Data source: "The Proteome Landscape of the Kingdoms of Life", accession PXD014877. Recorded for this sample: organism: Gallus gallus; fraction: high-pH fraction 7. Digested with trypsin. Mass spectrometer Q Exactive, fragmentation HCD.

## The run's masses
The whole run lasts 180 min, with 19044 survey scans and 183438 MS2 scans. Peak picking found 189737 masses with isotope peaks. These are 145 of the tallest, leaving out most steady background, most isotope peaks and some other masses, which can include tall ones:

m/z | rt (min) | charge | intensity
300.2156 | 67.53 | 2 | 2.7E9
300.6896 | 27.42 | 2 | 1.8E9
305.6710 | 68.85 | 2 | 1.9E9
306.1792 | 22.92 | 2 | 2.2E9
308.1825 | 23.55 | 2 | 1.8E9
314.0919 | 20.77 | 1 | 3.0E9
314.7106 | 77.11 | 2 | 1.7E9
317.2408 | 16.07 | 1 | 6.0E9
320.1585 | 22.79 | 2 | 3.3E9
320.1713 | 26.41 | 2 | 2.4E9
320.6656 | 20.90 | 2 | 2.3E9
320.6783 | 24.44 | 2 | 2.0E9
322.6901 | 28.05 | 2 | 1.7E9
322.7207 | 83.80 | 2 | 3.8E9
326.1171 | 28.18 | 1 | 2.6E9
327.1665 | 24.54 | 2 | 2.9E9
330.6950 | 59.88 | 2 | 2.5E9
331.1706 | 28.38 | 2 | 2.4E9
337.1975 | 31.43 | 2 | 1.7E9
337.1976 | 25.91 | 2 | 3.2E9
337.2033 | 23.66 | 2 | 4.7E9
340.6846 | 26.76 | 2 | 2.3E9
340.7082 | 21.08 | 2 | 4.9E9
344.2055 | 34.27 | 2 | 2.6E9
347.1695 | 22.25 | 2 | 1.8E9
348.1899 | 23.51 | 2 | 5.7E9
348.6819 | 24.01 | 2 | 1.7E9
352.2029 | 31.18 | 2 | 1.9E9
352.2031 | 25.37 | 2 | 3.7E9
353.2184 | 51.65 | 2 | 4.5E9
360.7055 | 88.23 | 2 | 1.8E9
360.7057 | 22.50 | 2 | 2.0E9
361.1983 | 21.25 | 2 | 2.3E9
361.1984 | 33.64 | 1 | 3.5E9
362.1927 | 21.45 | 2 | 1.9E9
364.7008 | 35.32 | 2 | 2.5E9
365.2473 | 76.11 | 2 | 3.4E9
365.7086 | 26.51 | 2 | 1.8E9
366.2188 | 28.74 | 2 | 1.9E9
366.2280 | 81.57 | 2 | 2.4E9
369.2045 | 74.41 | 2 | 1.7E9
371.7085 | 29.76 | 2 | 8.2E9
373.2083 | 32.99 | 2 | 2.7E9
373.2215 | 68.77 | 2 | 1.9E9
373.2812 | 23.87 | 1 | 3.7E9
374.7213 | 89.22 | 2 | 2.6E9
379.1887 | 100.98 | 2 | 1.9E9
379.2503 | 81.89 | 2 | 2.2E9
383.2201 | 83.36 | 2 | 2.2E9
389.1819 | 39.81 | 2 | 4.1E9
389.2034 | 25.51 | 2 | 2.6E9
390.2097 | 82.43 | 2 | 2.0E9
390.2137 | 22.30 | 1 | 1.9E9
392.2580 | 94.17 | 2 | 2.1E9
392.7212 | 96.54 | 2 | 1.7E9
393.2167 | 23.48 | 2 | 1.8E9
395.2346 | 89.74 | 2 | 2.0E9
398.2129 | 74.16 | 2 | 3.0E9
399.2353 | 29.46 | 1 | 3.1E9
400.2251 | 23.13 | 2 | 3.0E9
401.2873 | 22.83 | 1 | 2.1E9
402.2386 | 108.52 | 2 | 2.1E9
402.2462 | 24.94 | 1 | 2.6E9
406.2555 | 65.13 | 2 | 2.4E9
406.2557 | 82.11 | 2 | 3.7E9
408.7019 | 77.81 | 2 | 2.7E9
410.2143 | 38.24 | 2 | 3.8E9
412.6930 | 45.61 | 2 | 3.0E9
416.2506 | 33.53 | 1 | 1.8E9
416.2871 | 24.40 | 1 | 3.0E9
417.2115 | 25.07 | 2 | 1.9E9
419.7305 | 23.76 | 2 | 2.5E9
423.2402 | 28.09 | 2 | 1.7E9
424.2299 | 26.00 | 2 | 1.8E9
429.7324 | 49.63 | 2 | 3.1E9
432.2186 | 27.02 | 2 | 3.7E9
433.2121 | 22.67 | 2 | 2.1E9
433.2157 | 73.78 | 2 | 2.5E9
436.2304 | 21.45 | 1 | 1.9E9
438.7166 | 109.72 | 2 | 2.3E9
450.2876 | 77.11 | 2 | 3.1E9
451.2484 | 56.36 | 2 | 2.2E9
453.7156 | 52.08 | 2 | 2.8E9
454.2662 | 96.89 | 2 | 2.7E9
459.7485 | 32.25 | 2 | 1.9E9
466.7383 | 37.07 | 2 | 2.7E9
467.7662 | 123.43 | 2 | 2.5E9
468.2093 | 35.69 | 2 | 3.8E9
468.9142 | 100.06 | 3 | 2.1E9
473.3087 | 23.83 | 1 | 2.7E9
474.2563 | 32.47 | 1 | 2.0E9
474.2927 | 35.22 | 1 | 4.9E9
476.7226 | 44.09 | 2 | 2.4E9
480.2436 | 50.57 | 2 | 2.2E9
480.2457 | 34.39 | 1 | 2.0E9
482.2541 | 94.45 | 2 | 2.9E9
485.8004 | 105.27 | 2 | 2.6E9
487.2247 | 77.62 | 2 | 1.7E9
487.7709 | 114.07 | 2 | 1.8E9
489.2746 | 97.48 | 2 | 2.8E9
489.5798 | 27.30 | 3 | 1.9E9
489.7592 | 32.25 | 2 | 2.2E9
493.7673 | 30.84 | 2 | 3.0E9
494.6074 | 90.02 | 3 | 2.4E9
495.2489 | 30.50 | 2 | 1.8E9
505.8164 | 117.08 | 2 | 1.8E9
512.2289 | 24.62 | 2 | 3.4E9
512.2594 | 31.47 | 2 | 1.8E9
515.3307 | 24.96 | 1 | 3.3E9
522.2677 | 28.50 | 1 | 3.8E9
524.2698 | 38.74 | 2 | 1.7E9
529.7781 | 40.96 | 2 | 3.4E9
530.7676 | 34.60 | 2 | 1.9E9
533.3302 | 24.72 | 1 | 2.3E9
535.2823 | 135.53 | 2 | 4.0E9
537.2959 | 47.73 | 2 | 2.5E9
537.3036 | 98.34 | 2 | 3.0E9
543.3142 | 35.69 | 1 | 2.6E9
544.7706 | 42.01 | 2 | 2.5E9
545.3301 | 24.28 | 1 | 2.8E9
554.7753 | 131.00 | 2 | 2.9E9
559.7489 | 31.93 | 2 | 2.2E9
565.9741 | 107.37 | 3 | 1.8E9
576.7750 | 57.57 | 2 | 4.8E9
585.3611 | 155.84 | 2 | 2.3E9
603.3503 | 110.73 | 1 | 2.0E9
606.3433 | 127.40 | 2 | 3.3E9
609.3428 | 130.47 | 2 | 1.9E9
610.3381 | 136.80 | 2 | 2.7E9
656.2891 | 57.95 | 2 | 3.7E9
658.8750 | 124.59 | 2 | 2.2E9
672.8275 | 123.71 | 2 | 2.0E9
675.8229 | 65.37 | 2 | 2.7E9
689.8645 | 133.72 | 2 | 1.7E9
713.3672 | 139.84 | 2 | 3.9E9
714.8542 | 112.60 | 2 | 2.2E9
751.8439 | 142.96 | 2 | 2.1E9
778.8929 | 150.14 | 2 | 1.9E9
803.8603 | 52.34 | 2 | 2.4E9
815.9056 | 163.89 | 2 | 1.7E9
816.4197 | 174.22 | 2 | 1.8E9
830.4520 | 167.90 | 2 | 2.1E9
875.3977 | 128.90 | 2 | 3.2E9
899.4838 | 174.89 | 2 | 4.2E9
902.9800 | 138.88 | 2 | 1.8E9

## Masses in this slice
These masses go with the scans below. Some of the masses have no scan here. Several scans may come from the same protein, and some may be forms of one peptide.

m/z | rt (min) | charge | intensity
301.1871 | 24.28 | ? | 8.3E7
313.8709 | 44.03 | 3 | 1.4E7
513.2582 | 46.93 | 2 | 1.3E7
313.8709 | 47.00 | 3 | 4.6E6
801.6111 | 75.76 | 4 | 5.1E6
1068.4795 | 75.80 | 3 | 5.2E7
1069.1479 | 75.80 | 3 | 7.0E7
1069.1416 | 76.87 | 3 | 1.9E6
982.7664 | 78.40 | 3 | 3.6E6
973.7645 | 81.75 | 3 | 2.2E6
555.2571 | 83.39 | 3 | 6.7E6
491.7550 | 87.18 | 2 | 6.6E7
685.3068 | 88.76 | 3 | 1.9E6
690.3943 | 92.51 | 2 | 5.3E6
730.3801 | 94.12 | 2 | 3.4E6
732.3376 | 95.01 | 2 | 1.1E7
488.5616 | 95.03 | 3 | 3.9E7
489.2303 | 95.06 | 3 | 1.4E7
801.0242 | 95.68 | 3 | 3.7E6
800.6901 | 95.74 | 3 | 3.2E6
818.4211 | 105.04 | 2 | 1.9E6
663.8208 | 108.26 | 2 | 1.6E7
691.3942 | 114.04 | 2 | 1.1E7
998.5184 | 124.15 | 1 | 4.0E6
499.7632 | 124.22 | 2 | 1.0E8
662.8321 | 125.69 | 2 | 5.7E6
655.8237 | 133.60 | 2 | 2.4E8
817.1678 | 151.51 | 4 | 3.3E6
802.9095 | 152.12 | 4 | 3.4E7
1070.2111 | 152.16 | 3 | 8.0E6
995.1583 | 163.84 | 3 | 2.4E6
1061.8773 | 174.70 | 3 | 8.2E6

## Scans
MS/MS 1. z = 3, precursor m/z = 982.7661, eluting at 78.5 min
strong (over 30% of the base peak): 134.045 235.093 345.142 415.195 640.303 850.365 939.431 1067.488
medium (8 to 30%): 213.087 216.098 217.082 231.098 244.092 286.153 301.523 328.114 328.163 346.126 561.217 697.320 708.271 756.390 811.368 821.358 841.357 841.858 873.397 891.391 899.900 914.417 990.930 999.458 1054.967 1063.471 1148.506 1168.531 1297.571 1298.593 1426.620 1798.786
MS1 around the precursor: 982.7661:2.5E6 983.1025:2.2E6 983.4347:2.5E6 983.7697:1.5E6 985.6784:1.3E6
Leading candidate: EREPQGNQQTEESEGVAQQIETNETD, probability 99%
Source protein: Endoplasmic reticulum junction formation protein lunapark (LNPK, A0A8V0ZQ31)
Marked peaks:
134.05	y1+
213.09	int TE-H2O
216.10	int TN
217.08	y2-H2O+
231.10	int TE
235.09	y2+
244.09	int NE
286.15	b2+
328.16	int AQQ
345.14	int ETN
346.13	y3-H2O+
415.20	b3+
561.22	y5-H2O+
640.30	b5+
697.32	b6+
708.27	y6+
811.37	b7+
821.36	y7+
841.36	b15-H2O++
841.86	b15-NH3++
850.37	b15++
891.39	b16-NH3++
899.90	b16++
939.43	b8+
990.93	b18-NH3++
999.46	b18++
1054.97	b19-NH3++
1063.47	b19++
1067.49	b9+
1148.51	y10+
1168.53	b10+
1297.57	b11+
1426.62	b12+
1798.79	b16+

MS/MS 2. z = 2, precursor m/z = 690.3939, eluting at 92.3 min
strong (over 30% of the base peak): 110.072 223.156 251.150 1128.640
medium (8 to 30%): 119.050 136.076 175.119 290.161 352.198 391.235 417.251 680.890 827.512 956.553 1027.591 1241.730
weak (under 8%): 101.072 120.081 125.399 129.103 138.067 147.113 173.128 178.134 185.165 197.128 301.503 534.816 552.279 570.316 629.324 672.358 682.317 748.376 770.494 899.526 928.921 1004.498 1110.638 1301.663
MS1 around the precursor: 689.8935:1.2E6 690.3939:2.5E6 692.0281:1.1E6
Leading candidate: HLTAEGGAILLQR at M+1, probability 99%
Source protein: Serine hydrolase-like (pseudo (SERHL, F1NJK4)
Marked peaks:
101.07	imm(Q)
110.07	imm(H)
175.12	y1+
223.16	a2+
251.15	b2+
352.20	b3+
552.28	b5+
680.89	p-H2O++
770.49	y7+
827.51	y8+
956.55	y9+
1027.59	y10+
1110.64	y11-H2O+
1128.64	y11+
1241.73	y12+

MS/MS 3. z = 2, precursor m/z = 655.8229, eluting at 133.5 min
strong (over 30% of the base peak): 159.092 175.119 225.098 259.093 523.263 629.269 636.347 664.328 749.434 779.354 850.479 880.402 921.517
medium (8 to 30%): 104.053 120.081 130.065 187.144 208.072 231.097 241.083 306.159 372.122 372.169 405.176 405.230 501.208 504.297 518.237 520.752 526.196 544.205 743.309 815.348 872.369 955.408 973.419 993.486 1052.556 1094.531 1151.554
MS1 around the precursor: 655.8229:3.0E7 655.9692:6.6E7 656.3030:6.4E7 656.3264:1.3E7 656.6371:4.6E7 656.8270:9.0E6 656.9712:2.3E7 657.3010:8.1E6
Leading candidate: EEMATILSFNR, probability 65%; EEMATLLSFNR, probability 30%
The sequence fits with Ile and with Leu.
Source protein: aldose reductase (AKR1B1, A0A8V0YJV4) (or a close relative)
Marked peaks, taking the likeliest candidate:
104.05	imm(M)
120.08	imm(F)
175.12	y1+
231.10	a2+
241.08	b2-H2O+
259.09	b2+
372.12	b3-H2O+
523.26	y4+
544.21	b5-H2O+
636.35	y5+
749.43	y6+
850.48	y7+
921.52	y8+
1052.56	y9+
Probably mixed in: SHFEQWGTLTDC[Carbamidomethyl]VVMR, 3+, precursor 655.97. Ions: b2+ 225.10, y2+ 306.16, b3+ 372.17, y3+ 405.23, b4+ 501.21, y4+ 504.30, b5+ 629.27, y5+ 664.33, y6+ 779.35, b6+ 815.35, b7+ 872.37, y7+ 880.40, b8+ 973.42, y8+ 993.49, y9+ 1094.53, y10+ 1151.55

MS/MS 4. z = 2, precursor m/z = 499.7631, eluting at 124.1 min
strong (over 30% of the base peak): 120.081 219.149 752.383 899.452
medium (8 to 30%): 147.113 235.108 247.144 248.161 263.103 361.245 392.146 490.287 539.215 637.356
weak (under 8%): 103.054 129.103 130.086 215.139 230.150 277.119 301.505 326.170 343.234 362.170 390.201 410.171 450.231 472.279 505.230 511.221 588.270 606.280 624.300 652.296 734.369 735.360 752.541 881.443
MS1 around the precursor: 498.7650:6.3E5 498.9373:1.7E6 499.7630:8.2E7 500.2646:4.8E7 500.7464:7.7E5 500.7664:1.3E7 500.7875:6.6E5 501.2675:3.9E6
Leading candidate: VFDFELTK, probability 99%
Source protein: aldose reductase (AKR1B1, A0A8V0YJV4)
Marked peaks:
120.08	imm(F)
129.10	y1-H2O+
130.09	y1-NH3+
147.11	y1+
215.14	int LT
219.15	a2+
230.15	y2-H2O+
235.11	int FD-CO
247.14	b2+
248.16	y2+
263.10	int FD
277.12	int FE
343.23	y3-H2O+
361.25	y3+
362.17	b3+
390.20	int FEL
392.15	int DFE
410.17	int FDF
450.23	y7++
472.28	y4-H2O+
490.29	y4+
505.23	int DFEL
539.22	int FDFE
637.36	y5+
734.37	y6-H2O+
735.36	y6-NH3+
752.38	y6+
881.44	y7-H2O+
899.45	y7+

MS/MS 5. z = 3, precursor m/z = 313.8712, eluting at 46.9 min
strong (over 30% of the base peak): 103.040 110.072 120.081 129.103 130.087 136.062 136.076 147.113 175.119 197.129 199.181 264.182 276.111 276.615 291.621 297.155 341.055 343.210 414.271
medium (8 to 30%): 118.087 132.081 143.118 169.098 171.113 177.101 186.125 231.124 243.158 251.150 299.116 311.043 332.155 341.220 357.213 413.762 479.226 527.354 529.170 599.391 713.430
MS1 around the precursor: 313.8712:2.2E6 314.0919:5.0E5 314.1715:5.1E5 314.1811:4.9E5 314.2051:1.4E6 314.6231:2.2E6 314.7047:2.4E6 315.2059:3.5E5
Leading candidate: ILNK[Carbamidomethyl]PGLK, probability 45%; LLNK[Carbamidomethyl]PGLK, probability 45%
The sequence fits with Ile and with Leu.
Source protein: aldose reductase (AKR1B1, A0A8V0YJV4) (or a close relative)
Marked peaks, taking the likeliest candidate:
129.10	y1-H2O+
130.09	y1-NH3+
147.11	y1+
199.18	a2+
341.22	b3+
413.76	y7++
414.27	y4+
599.39	y5+
713.43	y6+

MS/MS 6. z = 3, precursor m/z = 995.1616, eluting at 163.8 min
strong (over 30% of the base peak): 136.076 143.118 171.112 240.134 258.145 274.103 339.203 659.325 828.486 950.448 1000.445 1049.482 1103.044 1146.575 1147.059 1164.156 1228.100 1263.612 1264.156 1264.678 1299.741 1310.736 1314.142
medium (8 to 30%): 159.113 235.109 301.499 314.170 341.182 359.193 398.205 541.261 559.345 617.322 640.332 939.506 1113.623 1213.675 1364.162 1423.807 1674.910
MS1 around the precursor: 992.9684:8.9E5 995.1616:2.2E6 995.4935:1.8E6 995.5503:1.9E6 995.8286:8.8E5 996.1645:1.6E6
Leading candidate: GISVTAYSPLGSPDRPWAKPEDPSLLDD, probability 90%
Source protein: aldose reductase (AKR1B1, A0A8V0YJV4)
Marked peaks:
136.08	imm(Y)
143.12	a2+
171.11	b2+
235.11	int AY
240.13	b3-H2O+
258.15	b3+
339.20	b4-H2O+
359.19	int SVTA
659.33	y6+
1000.45	y9+
1103.04	y20++
1146.58	y21++
1228.10	y22++
1263.61	y23++
1314.14	y24++

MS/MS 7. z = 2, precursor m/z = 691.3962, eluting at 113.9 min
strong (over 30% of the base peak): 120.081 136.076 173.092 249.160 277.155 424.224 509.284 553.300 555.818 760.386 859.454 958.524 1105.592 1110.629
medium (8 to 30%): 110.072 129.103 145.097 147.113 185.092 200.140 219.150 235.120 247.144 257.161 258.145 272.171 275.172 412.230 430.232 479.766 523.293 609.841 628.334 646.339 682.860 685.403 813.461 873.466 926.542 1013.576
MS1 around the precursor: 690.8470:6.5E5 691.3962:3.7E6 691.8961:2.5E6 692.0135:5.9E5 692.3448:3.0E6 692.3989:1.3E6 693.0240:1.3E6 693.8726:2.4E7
Leading candidate: TAVPSLQSNVLPR, probability 99%
Source protein: Endoplasmic reticulum junction formation protein lunapark (LNPK, A0A8V0ZQ31)
Marked peaks:
145.10	a2+
173.09	b2+
272.17	y2+
555.82	y10++
685.40	y6+
813.46	y7+
926.54	y8+
1013.58	y9+
1110.63	b11+

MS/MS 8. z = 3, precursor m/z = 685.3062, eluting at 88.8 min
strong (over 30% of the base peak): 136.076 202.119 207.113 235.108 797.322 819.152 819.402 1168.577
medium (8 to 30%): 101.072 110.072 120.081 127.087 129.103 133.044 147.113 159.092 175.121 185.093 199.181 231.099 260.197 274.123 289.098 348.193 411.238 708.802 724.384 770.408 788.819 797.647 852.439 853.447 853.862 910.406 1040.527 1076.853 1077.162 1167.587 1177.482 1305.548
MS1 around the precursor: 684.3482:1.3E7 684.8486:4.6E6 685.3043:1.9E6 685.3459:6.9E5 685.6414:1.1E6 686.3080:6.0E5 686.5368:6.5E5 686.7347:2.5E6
Leading candidate: YALIC[Carbamidomethyl]QQC[Carbamidomethyl]C[Carbamidomethyl]SHNGMALK, probability 99%
Source protein: Endoplasmic reticulum junction formation protein lunapark (LNPK, A0A8V0ZQ31)
Marked peaks:
101.07	imm(Q)
110.07	imm(H)
129.10	y1-H2O+
133.04	imm(C(cam))
136.08	imm(Y)
147.11	y1+
207.11	a2+
235.11	b2+
260.20	y2+
348.19	b3+
708.80	y12-NH3++
770.41	y7+
788.82	y13-NH3++
797.32	y13++
853.86	y14++
910.41	y15++
1177.48	y10+
1305.55	y11+

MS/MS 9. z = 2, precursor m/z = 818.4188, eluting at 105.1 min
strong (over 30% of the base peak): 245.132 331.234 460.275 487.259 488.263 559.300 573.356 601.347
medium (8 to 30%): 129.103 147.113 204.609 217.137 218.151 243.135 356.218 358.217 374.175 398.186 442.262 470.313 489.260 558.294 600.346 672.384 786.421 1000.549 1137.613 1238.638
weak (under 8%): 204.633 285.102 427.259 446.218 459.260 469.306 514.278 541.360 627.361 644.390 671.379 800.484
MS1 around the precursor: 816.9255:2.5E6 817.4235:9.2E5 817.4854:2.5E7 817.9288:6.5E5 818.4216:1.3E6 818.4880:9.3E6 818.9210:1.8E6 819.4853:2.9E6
Leading candidate: M[Oxidation]HLTHPLELFPER, probability 90%
Source protein: EKC/KEOPS complex subunit TPRKB (TPRKB, A0A8V0XWU3)
Marked peaks:
285.10	b2+
398.19	b3+
786.42	p-CH4SO++
1000.55	y8+
1137.61	y9+
1238.64	y10+

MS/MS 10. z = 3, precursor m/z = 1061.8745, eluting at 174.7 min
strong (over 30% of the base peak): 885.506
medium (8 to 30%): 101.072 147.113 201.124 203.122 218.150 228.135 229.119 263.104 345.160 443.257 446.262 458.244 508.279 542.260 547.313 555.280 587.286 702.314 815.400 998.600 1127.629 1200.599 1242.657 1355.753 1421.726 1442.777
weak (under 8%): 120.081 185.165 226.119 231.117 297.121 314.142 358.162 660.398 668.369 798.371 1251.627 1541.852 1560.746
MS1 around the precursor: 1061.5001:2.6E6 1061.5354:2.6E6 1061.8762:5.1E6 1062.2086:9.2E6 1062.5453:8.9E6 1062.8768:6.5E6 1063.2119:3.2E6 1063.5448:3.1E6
Leading candidate: MVNLEDIASQVEGQQVSLDELPQLTDIAK, probability 99%
Source protein: EKC/KEOPS complex subunit TPRKB (TPRKB, A0A8V0XWU3)
Marked peaks:
101.07	imm(Q)
147.11	y1+
201.12	y2-NH3+
203.12	a2+
218.15	y2+
226.12	int PQ
228.14	int NL
229.12	int DI
231.12	b2+
345.16	b3+
358.16	int LED
443.26	y8++
446.26	y4+
458.24	b4+
547.31	y5+
555.28	int PQLTD
587.29	b5+
660.40	y6+
702.31	b6+
798.37	b7-NH3+
815.40	b7+
885.51	y8+
998.60	y9+
1127.63	y10+
1200.60	b11+
1242.66	y11+
1355.75	y12+
1442.78	y13+
1541.85	y14+

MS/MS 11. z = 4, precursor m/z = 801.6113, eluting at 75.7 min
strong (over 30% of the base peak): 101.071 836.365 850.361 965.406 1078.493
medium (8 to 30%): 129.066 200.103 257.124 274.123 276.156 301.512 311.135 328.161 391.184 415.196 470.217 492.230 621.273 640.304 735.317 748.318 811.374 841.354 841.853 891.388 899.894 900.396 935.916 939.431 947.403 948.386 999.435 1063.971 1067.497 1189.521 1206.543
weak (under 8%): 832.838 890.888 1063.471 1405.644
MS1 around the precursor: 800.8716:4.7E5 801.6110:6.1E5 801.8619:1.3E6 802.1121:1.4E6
Compared with scan 1, this peptide measures about 257.14 Da heavier. Recurring here: scan 1's b5+, b7+, b8+, b9+, b15++, b16++, b18++ and b19++. Moved by the same mass: that scan's y1+ to 391.18 (y3+ here), y2+ to 492.23 (y4+ here), y6+ to 965.41 (y8+ here), y7+ to 1078.49 (y9+ here), y10+ to 1405.64 (y12+ here).
Leading candidate: EREPQGNQQTEESEGVAQQIETNETDEK, probability 99%
Source protein: Endoplasmic reticulum junction formation protein lunapark (LNPK, A0A8V0ZQ31)
Marked peaks:
101.07	imm(Q)
200.10	int AQ
257.12	int QQ
276.16	y2+
311.14	y5++
328.16	int AQQ
391.18	y3+
415.20	b3+
470.22	b8++
492.23	y4+
621.27	y5+
640.30	b5+
735.32	y6+
748.32	b13-H2O++
811.37	b7+
836.37	y7+
841.35	b15-H2O++
841.85	b15-NH3++
850.36	b15++
890.89	b16-H2O++
891.39	b16-NH3++
899.89	b16++
900.40	b16++ M+1
939.43	b8+
947.40	y8-H2O+
948.39	y8-NH3+
965.41	y8+
999.44	b18++
1063.47	b19++
1063.97	b19++ M+1
1067.50	b9+
1078.49	y9+
1189.52	y10-NH3+
1206.54	y10+
1405.64	y12+

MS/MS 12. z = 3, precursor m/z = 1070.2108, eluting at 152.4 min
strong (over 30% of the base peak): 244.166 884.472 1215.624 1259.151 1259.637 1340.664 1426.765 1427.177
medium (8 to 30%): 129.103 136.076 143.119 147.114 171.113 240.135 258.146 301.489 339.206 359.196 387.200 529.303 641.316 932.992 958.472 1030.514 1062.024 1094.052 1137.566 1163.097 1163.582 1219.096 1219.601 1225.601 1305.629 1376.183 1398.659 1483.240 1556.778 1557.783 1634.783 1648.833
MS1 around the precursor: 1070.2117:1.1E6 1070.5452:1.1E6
Relative to scan 6, this peptide measures about 225.15 Da heavier. Recurring here: scan 6's b2+ and b3+. Moved by the same mass, divided by the ion's charge: that scan's y6+ to 884.47 (y8+ here), y9+ to 1225.60 (y11+ here), y20++ to 1215.62 (y22++ here), y21++ to 1259.15 (y23++ here), y22++ to 1340.66 (y24++ here).
Leading candidate: GISVTAYSPLGSPDRPWAKPEDPSLLDDPK, probability 90%
Source protein: aldose reductase (AKR1B1, A0A8V0YJV4)
Marked peaks:
129.10	y1-H2O+
136.08	imm(Y)
143.12	a2+
147.11	y1+
171.11	b2+
240.14	b3-H2O+
244.17	y2+
258.15	b3+
339.21	b4-H2O+
359.20	y3+
529.30	b6+
641.32	int PSLLDD
884.47	y8+
1163.10	b22++
1215.62	y22++
1225.60	y11+
1259.15	y23++
1340.66	y24++
1376.18	y25++
1483.24	b28++

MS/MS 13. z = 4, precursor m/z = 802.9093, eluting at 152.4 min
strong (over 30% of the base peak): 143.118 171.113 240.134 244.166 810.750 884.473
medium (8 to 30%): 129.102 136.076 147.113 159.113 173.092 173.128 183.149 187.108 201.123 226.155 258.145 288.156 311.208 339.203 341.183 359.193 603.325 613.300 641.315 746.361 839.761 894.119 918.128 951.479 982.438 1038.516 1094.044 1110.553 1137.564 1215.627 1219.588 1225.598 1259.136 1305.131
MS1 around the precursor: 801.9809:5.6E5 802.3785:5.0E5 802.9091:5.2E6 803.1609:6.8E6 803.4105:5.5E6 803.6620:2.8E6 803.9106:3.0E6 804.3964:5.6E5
Same neutral mass as scan 12, in a different charge state and at about the same time. Recurring here: scan 12's b3+, y1+, y2+, y3+, y8+, y11+, y22++ and y23++.
Leading candidate: GISVTAYSPLGSPDRPWAKPEDPSLLDDPK, probability 90%
Source protein: aldose reductase (AKR1B1, A0A8V0YJV4)
Marked peaks:
129.10	y1-H2O+
136.08	imm(Y)
143.12	a2+
147.11	y1+
159.11	int SV-CO
171.11	b2+
173.09	int TA
173.13	int IS-CO
187.11	int SV
201.12	int IS
226.16	y2-H2O+
240.13	b3-H2O+
244.17	y2+
258.15	b3+
288.16	int SVT
339.20	b4-H2O+
341.18	y3-H2O+
359.19	y3+
613.30	y11++
641.32	int PSLLDD
810.75	y22+++
839.76	y23+++
884.47	y8+
894.12	y24+++
951.48	y26+++
1038.52	y18++
1110.55	y20++
1215.63	y22++
1225.60	y11+
1259.14	y23++

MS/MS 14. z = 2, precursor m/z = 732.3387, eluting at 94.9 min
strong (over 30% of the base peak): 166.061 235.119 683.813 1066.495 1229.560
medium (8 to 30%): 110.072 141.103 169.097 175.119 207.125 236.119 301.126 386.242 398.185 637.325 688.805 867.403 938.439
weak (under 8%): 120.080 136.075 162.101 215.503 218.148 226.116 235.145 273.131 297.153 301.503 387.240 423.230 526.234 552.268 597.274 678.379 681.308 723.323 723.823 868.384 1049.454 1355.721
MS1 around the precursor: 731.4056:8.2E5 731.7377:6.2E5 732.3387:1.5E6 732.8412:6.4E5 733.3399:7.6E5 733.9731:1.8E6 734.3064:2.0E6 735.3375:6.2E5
Leading candidate: PHYQAWEEFTR, probability 99%
Source protein: Signal recognition particle 9 kDa protein (SRP9, Q5ZHT7)
Marked peaks:
110.07	imm(H)
120.08	imm(F)
136.08	imm(Y)
175.12	y1+
207.13	a2+
235.12	b2+
398.19	b3+
423.23	y3+
526.23	b4+
552.27	y4+
597.27	b5+
681.31	y5+
683.81	y10++
723.32	p-H2O++
723.82	p-NH3++
867.40	y6+
938.44	y7+
1049.45	y8-NH3+
1066.50	y8+
1229.56	y9+

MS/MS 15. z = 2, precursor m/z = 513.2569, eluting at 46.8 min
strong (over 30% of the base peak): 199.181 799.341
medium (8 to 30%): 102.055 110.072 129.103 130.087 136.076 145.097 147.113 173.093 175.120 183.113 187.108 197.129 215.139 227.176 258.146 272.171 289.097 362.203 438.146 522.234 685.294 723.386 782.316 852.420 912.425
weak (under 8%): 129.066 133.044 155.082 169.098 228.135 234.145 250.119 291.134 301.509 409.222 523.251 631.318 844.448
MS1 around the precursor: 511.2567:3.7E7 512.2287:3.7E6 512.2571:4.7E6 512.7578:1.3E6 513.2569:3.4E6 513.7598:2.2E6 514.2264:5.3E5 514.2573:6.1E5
Leading candidate: LINYC[Carbamidomethyl]QSK, probability 65%; LLNYC[Carbamidomethyl]QSK, probability 30%
The sequence fits with Ile and with Leu.
Source protein: aldose reductase (AKR1B1, A0A8V0YJV4)
Marked peaks, taking the likeliest candidate:
129.10	y1-H2O+
130.09	y1-NH3+
133.04	imm(C(cam))
136.08	imm(Y)
147.11	y1+
199.18	a2+
227.18	b2+
228.14	int IN
234.15	y2+
289.10	int C[Carbamidomethyl]Q
362.20	y3+
438.15	int NYC[Carbamidomethyl]
522.23	y4+
685.29	y5+
782.32	y6-NH3+
799.34	y6+
912.43	y7+

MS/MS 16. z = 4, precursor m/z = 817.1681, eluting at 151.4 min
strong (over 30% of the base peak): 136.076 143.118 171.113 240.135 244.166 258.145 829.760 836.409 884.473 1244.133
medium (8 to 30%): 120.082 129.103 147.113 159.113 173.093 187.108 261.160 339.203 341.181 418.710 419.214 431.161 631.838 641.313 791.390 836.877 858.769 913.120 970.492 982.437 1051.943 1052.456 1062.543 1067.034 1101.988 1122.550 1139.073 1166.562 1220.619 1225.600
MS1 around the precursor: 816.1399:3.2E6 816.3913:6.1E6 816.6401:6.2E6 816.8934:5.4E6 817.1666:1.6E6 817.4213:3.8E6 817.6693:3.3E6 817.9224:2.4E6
Leading candidate: GISVTAYSPLGSPDRPWAK[Carbamidomethyl]PEDPSLLDDPK, probability 35%
Source protein: aldose reductase (AKR1B1, A0A8V0YJV4), if the peptide is right
Marked peaks:
129.10	y1-H2O+
136.08	imm(Y)
143.12	a2+
147.11	y1+
159.11	int SV-CO
171.11	b2+
173.09	int TA
187.11	int SV
240.14	b3-H2O+
244.17	y2+
258.15	b3+
339.20	b4-H2O+
341.18	y3-H2O+
641.31	int PSLLDD
829.76	y22+++
858.77	y23+++
884.47	y8+
913.12	y24+++
970.49	y26+++
1067.03	y18++
1139.07	y20++
1225.60	y11+
1244.13	y22++

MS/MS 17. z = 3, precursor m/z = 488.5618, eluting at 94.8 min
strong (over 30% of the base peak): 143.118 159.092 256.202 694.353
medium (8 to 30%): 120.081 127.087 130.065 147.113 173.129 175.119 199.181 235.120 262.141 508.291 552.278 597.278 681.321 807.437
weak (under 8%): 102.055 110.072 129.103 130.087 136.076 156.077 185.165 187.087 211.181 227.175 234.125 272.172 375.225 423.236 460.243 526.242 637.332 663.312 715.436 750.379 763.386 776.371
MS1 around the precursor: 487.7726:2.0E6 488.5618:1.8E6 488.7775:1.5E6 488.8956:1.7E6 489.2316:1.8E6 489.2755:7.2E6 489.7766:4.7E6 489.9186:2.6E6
Same neutral mass as scan 14, at another charge and at about the same time. The peaks in common include that scan's b2+, b4+, b5+, y1+, y3+, y4+ and y5+.
Leading candidate: PHYQAWEEFTR, probability 99%
Source protein: Signal recognition particle 9 kDa protein (SRP9, Q5ZHT7)
Marked peaks:
102.06	imm(E)
110.07	imm(H)
120.08	imm(F)
136.08	imm(Y)
159.09	imm(W)
175.12	y1+
235.12	b2+
423.24	y3+
526.24	b4+
552.28	y4+
597.28	b5+
663.31	y5-H2O+
681.32	y5+

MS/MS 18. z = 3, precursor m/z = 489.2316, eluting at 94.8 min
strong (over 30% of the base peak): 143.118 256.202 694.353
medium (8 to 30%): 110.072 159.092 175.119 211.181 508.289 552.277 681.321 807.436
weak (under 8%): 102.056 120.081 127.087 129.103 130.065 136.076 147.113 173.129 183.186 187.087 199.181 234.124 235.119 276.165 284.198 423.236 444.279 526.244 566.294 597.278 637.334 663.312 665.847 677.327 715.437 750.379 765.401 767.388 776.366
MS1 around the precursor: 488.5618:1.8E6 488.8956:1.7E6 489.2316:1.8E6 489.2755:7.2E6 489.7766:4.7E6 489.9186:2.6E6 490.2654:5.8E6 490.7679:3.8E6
Leading candidate: PHYQAWEEFTR at M+2, probability 99%
Source protein: Signal recognition particle 9 kDa protein (SRP9, Q5ZHT7)
Marked peaks:
102.06	imm(E)
110.07	imm(H)
120.08	imm(F)
136.08	imm(Y)
159.09	imm(W)
175.12	y1+
235.12	b2+
276.17	y2+
423.24	y3+
526.24	b4+
552.28	y4+
597.28	b5+
663.31	y5-H2O+
681.32	y5+

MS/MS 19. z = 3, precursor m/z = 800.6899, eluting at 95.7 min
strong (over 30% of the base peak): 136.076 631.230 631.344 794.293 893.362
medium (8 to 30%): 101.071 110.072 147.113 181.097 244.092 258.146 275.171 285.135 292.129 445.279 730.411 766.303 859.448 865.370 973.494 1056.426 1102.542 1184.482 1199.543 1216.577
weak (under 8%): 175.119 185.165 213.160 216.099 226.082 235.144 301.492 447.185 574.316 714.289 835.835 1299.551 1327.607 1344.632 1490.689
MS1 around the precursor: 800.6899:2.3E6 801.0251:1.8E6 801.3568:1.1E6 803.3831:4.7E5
Leading candidate: HFDC[Carbamidomethyl]AYVYQNENEVGEGIQK, probability 99%
Source protein: aldose reductase (AKR1B1, A0A8V0YJV4)
Marked peaks:
101.07	imm(Q)
110.07	imm(H)
136.08	imm(Y)
147.11	y1+
216.10	int NE-CO
226.08	int NE-H2O
244.09	int NE
258.15	y2-NH3+
275.17	y2+
285.14	b2+
292.13	int YQ
445.28	y4+
447.19	b7++
574.32	y5+
631.23	b5+
631.34	y6+
714.29	b11++
730.41	y7+
766.30	a6+
794.29	b6+
835.84	b13++
859.45	y8+
865.37	a7+
893.36	b7+
973.49	y9+
1056.43	b8+
1102.54	y10+
1184.48	b9+
1199.54	y11-NH3+
1216.58	y11+
1327.61	y12-NH3+
1344.63	y12+
1490.69	y13-NH3+

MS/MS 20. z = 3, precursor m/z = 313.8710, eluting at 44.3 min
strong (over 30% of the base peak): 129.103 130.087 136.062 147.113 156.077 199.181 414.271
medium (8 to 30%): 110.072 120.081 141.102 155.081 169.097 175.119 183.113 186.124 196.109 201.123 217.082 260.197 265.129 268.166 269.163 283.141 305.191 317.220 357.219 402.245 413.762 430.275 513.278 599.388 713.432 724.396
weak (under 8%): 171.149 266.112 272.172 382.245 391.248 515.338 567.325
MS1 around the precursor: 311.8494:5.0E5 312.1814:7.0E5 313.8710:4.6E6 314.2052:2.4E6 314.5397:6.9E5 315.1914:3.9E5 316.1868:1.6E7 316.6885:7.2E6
Leading candidate: ILNK[Carbamidomethyl]PGLK, probability 45%; LLNK[Carbamidomethyl]PGLK, probability 45%
The sequence fits with Ile and with Leu.
Source protein: aldose reductase (AKR1B1, A0A8V0YJV4) (or a close relative)
Marked peaks, taking the likeliest candidate:
129.10	y1-H2O+
130.09	y1-NH3+
147.11	y1+
155.08	int PG
199.18	a2+
260.20	y2+
268.17	int PGL
317.22	y3+
357.22	y6++
413.76	y7++
414.27	y4+
599.39	y5+
713.43	y6+

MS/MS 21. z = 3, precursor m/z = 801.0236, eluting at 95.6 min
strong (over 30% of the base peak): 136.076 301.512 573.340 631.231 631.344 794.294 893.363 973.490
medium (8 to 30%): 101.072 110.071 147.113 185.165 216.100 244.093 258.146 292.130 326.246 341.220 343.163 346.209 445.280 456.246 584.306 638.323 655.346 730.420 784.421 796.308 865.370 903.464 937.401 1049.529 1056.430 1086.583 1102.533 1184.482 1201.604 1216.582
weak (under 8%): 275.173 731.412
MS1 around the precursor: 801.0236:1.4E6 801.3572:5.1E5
Leading candidate: HFDC[Carbamidomethyl]AYVYQNENEVGEGIQK at M+1, probability 99%
Source protein: aldose reductase (AKR1B1, A0A8V0YJV4)
Marked peaks:
101.07	imm(Q)
110.07	imm(H)
136.08	imm(Y)
147.11	y1+
216.10	int NE-CO
244.09	int NE
258.15	y2-NH3+
275.17	y2+
292.13	int YQ
343.16	int NEV
445.28	y4+
631.23	b5+
631.34	y6+
730.42	y7+
794.29	b6+
865.37	a7+
893.36	b7+
973.49	y9+
1056.43	b8+
1102.53	y10+
1184.48	b9+
1216.58	y11+

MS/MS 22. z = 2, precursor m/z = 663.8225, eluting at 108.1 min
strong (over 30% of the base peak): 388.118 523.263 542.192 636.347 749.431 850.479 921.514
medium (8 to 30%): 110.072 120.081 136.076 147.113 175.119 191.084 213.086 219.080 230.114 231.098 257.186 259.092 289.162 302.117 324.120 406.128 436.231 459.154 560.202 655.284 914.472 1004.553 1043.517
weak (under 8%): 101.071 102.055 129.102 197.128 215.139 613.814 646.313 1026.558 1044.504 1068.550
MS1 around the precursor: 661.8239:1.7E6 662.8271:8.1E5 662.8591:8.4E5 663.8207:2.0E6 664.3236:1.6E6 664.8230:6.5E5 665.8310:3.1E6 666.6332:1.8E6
Leading candidate: EEM[Oxidation]ATILSFNR, probability 65%; EEM[Oxidation]ATLLSFNR, probability 30%
The sequence fits with Ile and with Leu.
Source protein: aldose reductase (AKR1B1, A0A8V0YJV4) (or a close relative)
Marked peaks, taking the likeliest candidate:
102.06	a1+
120.08	imm(F)
175.12	y1+
191.08	int M[Oxidation]A-CO
197.13	int TI-H2O
215.14	int TI
219.08	int M[Oxidation]A
231.10	a2+
259.09	b2+
289.16	y2+
388.12	b3-H2O+
406.13	b3+
436.23	y3+
459.15	b4-H2O+
523.26	y4+
560.20	b5-H2O+
636.35	y5+
749.43	y6+
850.48	y7+
921.51	y8+
1004.55	y9-CH4SO+
1068.55	y9+

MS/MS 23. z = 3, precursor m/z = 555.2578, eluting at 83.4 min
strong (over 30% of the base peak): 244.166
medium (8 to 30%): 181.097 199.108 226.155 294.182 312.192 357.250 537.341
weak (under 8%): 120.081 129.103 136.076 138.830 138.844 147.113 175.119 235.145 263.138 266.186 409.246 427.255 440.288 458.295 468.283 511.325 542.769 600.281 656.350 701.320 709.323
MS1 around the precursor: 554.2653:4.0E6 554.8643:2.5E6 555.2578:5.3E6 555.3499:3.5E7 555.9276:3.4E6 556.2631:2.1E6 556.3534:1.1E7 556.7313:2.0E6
Leading candidate: YVAMDFSGHGLSSHR, probability 85%
Source protein: Serine hydrolase-like (pseudo (SERHL, F1NJK4)
Marked peaks:
120.08	imm(F)
136.08	imm(Y)
175.12	y1+
235.15	a2+
263.14	b2+
542.77	y10++
600.28	y11++
656.35	y6+
701.32	y13++

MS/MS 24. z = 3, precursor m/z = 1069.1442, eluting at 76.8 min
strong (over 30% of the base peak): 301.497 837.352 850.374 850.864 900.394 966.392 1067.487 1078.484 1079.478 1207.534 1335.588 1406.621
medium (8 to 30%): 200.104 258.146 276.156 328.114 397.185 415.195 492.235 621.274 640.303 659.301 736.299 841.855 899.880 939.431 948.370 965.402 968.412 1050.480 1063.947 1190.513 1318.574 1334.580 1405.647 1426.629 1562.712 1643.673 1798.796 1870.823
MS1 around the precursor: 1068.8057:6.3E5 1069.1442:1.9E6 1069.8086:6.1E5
Leading candidate: EREPQGNQQTEESEGVAQQIETN[Deamidated]ETDEK at M+1, probability 90%
Source protein: Endoplasmic reticulum junction formation protein lunapark (LNPK, A0A8V0ZQ31)
Marked peaks:
200.10	int AQ
258.15	y2-H2O+
276.16	y2+
397.19	b3-H2O+
415.20	b3+
492.24	y4+
621.27	y5+
640.30	b5+
659.30	y11-H2O++
736.30	y6+
837.35	y7+
841.86	b15-NH3++
850.37	b15++
899.88	b16++
939.43	b8+
948.37	y8-H2O+
966.39	y8+
1050.48	b9-NH3+
1067.49	b9+
1079.48	y9+
1190.51	y10-NH3+
1207.53	y10+
1318.57	y11-NH3+
1335.59	y11+
1406.62	y12+
1426.63	b12+
1562.71	y14+
1798.80	b16+

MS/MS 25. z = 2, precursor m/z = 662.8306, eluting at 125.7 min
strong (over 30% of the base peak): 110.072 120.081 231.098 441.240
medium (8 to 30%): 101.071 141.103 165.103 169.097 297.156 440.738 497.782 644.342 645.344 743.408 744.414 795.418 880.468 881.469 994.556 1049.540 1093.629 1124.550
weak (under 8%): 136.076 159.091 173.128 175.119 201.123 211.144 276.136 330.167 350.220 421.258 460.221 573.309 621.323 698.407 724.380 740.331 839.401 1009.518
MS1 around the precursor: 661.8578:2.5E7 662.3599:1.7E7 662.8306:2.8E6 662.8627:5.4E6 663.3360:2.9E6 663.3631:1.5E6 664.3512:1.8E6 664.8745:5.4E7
Leading candidate: VTDDVAC[Carbamidomethyl]LLYR, probability 90%
Source protein: Signal recognition particle 9 kDa protein (SRP9, Q5ZHT7)
Marked peaks:
136.08	imm(Y)
173.13	a2+
175.12	y1+
201.12	b2+
724.38	y5+
795.42	y6+
1009.52	y8+
1124.55	y9+

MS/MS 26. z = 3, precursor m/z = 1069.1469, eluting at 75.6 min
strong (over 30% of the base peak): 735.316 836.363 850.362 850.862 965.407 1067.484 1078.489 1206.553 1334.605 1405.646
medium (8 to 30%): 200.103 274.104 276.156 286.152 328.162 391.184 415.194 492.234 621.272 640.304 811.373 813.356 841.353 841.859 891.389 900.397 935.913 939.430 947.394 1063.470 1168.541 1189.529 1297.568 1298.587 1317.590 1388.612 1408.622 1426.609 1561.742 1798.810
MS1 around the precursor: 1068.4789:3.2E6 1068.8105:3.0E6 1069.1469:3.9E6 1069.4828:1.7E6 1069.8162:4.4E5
Leading candidate: EREPQGNQQTEESEGVAQQIETNETDEK at M+2, probability 99%
Source protein: Endoplasmic reticulum junction formation protein lunapark (LNPK, A0A8V0ZQ31)
Marked peaks:
200.10	int AQ
274.10	int SEG
276.16	y2+
286.15	b2+
328.16	int AQQ
391.18	y3+
415.19	b3+
492.23	y4+
621.27	y5+
640.30	b5+
735.32	y6+
811.37	b7+
836.36	y7+
841.35	b15-H2O++
841.86	b15-NH3++
850.36	b15++
850.86	b15++ M+1
891.39	b16-NH3++
939.43	b8+
947.39	y8-H2O+
965.41	y8+
1063.47	b19++
1067.48	b9+
1078.49	y9+
1168.54	b10+
1189.53	y10-NH3+
1206.55	y10+
1297.57	b11+
1317.59	y11-NH3+
1334.61	y11+
1388.61	y12-NH3+
1405.65	y12+
1408.62	b12-H2O+
1426.61	b12+
1561.74	y14+
1798.81	b16+

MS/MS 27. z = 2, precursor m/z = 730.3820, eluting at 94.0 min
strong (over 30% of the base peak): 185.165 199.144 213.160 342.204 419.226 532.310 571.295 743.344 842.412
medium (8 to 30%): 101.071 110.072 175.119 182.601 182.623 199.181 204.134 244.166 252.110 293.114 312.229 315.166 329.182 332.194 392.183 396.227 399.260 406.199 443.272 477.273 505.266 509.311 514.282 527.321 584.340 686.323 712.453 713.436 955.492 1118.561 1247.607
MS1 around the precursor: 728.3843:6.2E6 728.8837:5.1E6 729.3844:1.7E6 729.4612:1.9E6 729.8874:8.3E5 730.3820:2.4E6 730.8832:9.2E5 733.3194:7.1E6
Leading candidate: VIEYLVGDGPQNR, probability 65%; IVEYLVGDGPQNR, probability 35%
The fragments do not clearly separate these candidates.
Source protein: Endoplasmic reticulum junction formation protein lunapark (LNPK, A0A8V0ZQ31) (or a close relative), if the peptide is right
Marked peaks, taking the likeliest candidate:
101.07	imm(Q)
175.12	y1+
185.17	a2+
213.16	b2+
293.11	int EY
342.20	b3+
406.20	int IEY
477.27	a4+
505.27	b4+
571.30	y5+
686.32	y6+
743.34	y7+
842.41	y8+
955.49	y9+
1118.56	y10+
1247.61	y11+

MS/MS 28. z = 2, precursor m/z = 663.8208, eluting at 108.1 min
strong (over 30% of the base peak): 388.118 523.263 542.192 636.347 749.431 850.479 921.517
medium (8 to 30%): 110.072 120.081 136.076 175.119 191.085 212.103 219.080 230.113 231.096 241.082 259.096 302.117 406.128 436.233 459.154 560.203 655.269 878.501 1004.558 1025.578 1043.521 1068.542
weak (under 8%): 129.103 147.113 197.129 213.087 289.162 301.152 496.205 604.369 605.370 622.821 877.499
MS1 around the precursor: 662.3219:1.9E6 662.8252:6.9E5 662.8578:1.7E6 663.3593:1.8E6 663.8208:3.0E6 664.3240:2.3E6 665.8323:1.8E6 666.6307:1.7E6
Leading candidate: EEM[Oxidation]ATILSFNR, probability 65%; EEM[Oxidation]ATLLSFNR, probability 30%
The sequence fits with Ile and with Leu.
Source protein: aldose reductase (AKR1B1, A0A8V0YJV4) (or a close relative)
Marked peaks, taking the likeliest candidate:
120.08	imm(F)
175.12	y1+
191.09	int M[Oxidation]A-CO
219.08	int M[Oxidation]A
231.10	a2+
241.08	b2-H2O+
259.10	b2+
289.16	y2+
388.12	b3-H2O+
406.13	b3+
436.23	y3+
459.15	b4-H2O+
523.26	y4+
560.20	b5-H2O+
636.35	y5+
749.43	y6+
850.48	y7+
921.52	y8+
1004.56	y9-CH4SO+
1068.54	y9+
Probably mixed in: ASAAFSSVGSVITK, 2+, precursor 662.86. Ions: y1+ 147.11, b3+ 230.11, b4+ 301.15, y6+ 604.37, y9+ 877.50

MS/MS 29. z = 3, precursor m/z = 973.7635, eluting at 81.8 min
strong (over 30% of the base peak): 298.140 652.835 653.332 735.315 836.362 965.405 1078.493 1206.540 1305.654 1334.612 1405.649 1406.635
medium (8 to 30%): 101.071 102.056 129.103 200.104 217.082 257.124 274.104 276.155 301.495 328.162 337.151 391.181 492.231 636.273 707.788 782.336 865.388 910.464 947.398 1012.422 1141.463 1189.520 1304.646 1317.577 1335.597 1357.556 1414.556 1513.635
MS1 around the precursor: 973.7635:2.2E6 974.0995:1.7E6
Leading candidate: EPQGNQQTEESEGVAQQIETNETDEK at M+1, probability 99%
Source protein: Endoplasmic reticulum junction formation protein lunapark (LNPK, A0A8V0ZQ31)
Marked peaks:
101.07	imm(Q)
102.06	a1+
129.10	y1-H2O+
200.10	int AQ
217.08	int ES
257.12	int QQ
274.10	int SEG
276.16	y2+
328.16	int AQQ
337.15	b3-H2O+
391.18	y3+
492.23	y4+
636.27	b6-H2O+
735.32	y6+
782.34	b7+
836.36	y7+
865.39	b8-H2O+
947.40	y8-H2O+
965.41	y8+
1012.42	b9+
1078.49	y9+
1141.46	b10+
1189.52	y10-NH3+
1206.54	y10+
1317.58	y11-NH3+
1334.61	y11+
1357.56	b12+
1405.65	y12+
1414.56	b13+
1513.64	b14+

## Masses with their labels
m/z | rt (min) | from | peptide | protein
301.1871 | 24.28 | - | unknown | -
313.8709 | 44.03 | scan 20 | ILNK[Carbamidomethyl]PGLK (I or L uncertain) | AKR1B1 (or a close relative)
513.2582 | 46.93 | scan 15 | LINYC[Carbamidomethyl]QSK (I or L uncertain) | AKR1B1
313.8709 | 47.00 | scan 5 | ILNK[Carbamidomethyl]PGLK (I or L uncertain) | AKR1B1 (or a close relative)
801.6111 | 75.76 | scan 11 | EREPQGNQQTEESEGVAQQIETNETDEK | LNPK
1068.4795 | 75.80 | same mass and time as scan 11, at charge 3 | EREPQGNQQTEESEGVAQQIETNETDEK | LNPK
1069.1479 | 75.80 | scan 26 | EREPQGNQQTEESEGVAQQIETNETDEK at M+2 | LNPK
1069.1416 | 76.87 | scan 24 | EREPQGNQQTEESEGVAQQIETN[Deamidated]ETDEK at M+1 | LNPK
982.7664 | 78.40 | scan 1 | EREPQGNQQTEESEGVAQQIETNETD | LNPK
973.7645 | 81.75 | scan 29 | EPQGNQQTEESEGVAQQIETNETDEK at M+1 | LNPK
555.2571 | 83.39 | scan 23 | YVAMDFSGHGLSSHR | SERHL
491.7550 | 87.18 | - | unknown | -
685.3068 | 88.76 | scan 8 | YALIC[Carbamidomethyl]QQC[Carbamidomethyl]C[Carbamidomethyl]SHNGMALK | LNPK
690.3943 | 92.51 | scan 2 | HLTAEGGAILLQR at M+1 | SERHL
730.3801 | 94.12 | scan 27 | VIEYLVGDGPQNR (uncertain) | LNPK (or a close relative), if the peptide is right
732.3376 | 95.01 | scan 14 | PHYQAWEEFTR | SRP9
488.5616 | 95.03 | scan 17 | PHYQAWEEFTR | SRP9
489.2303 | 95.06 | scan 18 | PHYQAWEEFTR at M+2 | SRP9
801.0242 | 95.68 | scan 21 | HFDC[Carbamidomethyl]AYVYQNENEVGEGIQK at M+1 | AKR1B1
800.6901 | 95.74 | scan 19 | HFDC[Carbamidomethyl]AYVYQNENEVGEGIQK | AKR1B1
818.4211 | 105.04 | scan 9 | M[Oxidation]HLTHPLELFPER | TPRKB
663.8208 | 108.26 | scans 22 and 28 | EEM[Oxidation]ATILSFNR (I or L uncertain) | AKR1B1 (or a close relative)
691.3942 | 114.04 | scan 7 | TAVPSLQSNVLPR | LNPK
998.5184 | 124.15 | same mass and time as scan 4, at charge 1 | VFDFELTK | AKR1B1
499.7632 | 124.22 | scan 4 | VFDFELTK | AKR1B1
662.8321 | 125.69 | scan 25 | VTDDVAC[Carbamidomethyl]LLYR | SRP9
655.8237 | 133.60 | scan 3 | EEMATILSFNR (I or L uncertain) | AKR1B1 (or a close relative)
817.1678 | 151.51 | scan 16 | GISVTAYSPLGSPDRPWAK[Carbamidomethyl]PEDPSLLDDPK (only a guess) | AKR1B1, if the peptide is right
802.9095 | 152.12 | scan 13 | GISVTAYSPLGSPDRPWAKPEDPSLLDDPK | AKR1B1
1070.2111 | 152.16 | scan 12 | GISVTAYSPLGSPDRPWAKPEDPSLLDDPK | AKR1B1
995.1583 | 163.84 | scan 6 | GISVTAYSPLGSPDRPWAKPEDPSLLDD | AKR1B1
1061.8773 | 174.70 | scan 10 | MVNLEDIASQVEGQQVSLDELPQLTDIAK | TPRKB

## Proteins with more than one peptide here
- Scans 1, 7, 8, 11, 24, 26 and 29: 5 peptides of Endoplasmic reticulum junction formation protein lunapark (LNPK, A0A8V0ZQ31). These scans cover residues 231-243, 292-308 and 361-388 of its 436 residues. Scan 27 may belong here too.
- Scans 2 and 23: 2 peptides of Serine hydrolase-like (pseudo (SERHL, F1NJK4). These scans cover residues 53-67 and 177-189 of its 303 residues.
- Scans 3, 4, 5, 6, 12, 13, 15, 19, 20, 21, 22 and 28: 7 peptides of aldose reductase (AKR1B1, A0A8V0YJV4). These scans cover residues 168-187, 296-303, 322-359 and 402-420 of its 442 residues. 2 of the peptides could also come from a close relative. Scan 16 may belong here too.
- Scans 9 and 10: 2 peptides of EKC/KEOPS complex subunit TPRKB (TPRKB, A0A8V0XWU3). These scans cover residues 1-13 and 116-144 of its 195 residues.
- Scans 14, 17, 18 and 25: 2 peptides of Signal recognition particle 9 kDa protein (SRP9, Q5ZHT7). These scans cover residues 2-12 and 42-52 of its 86 residues.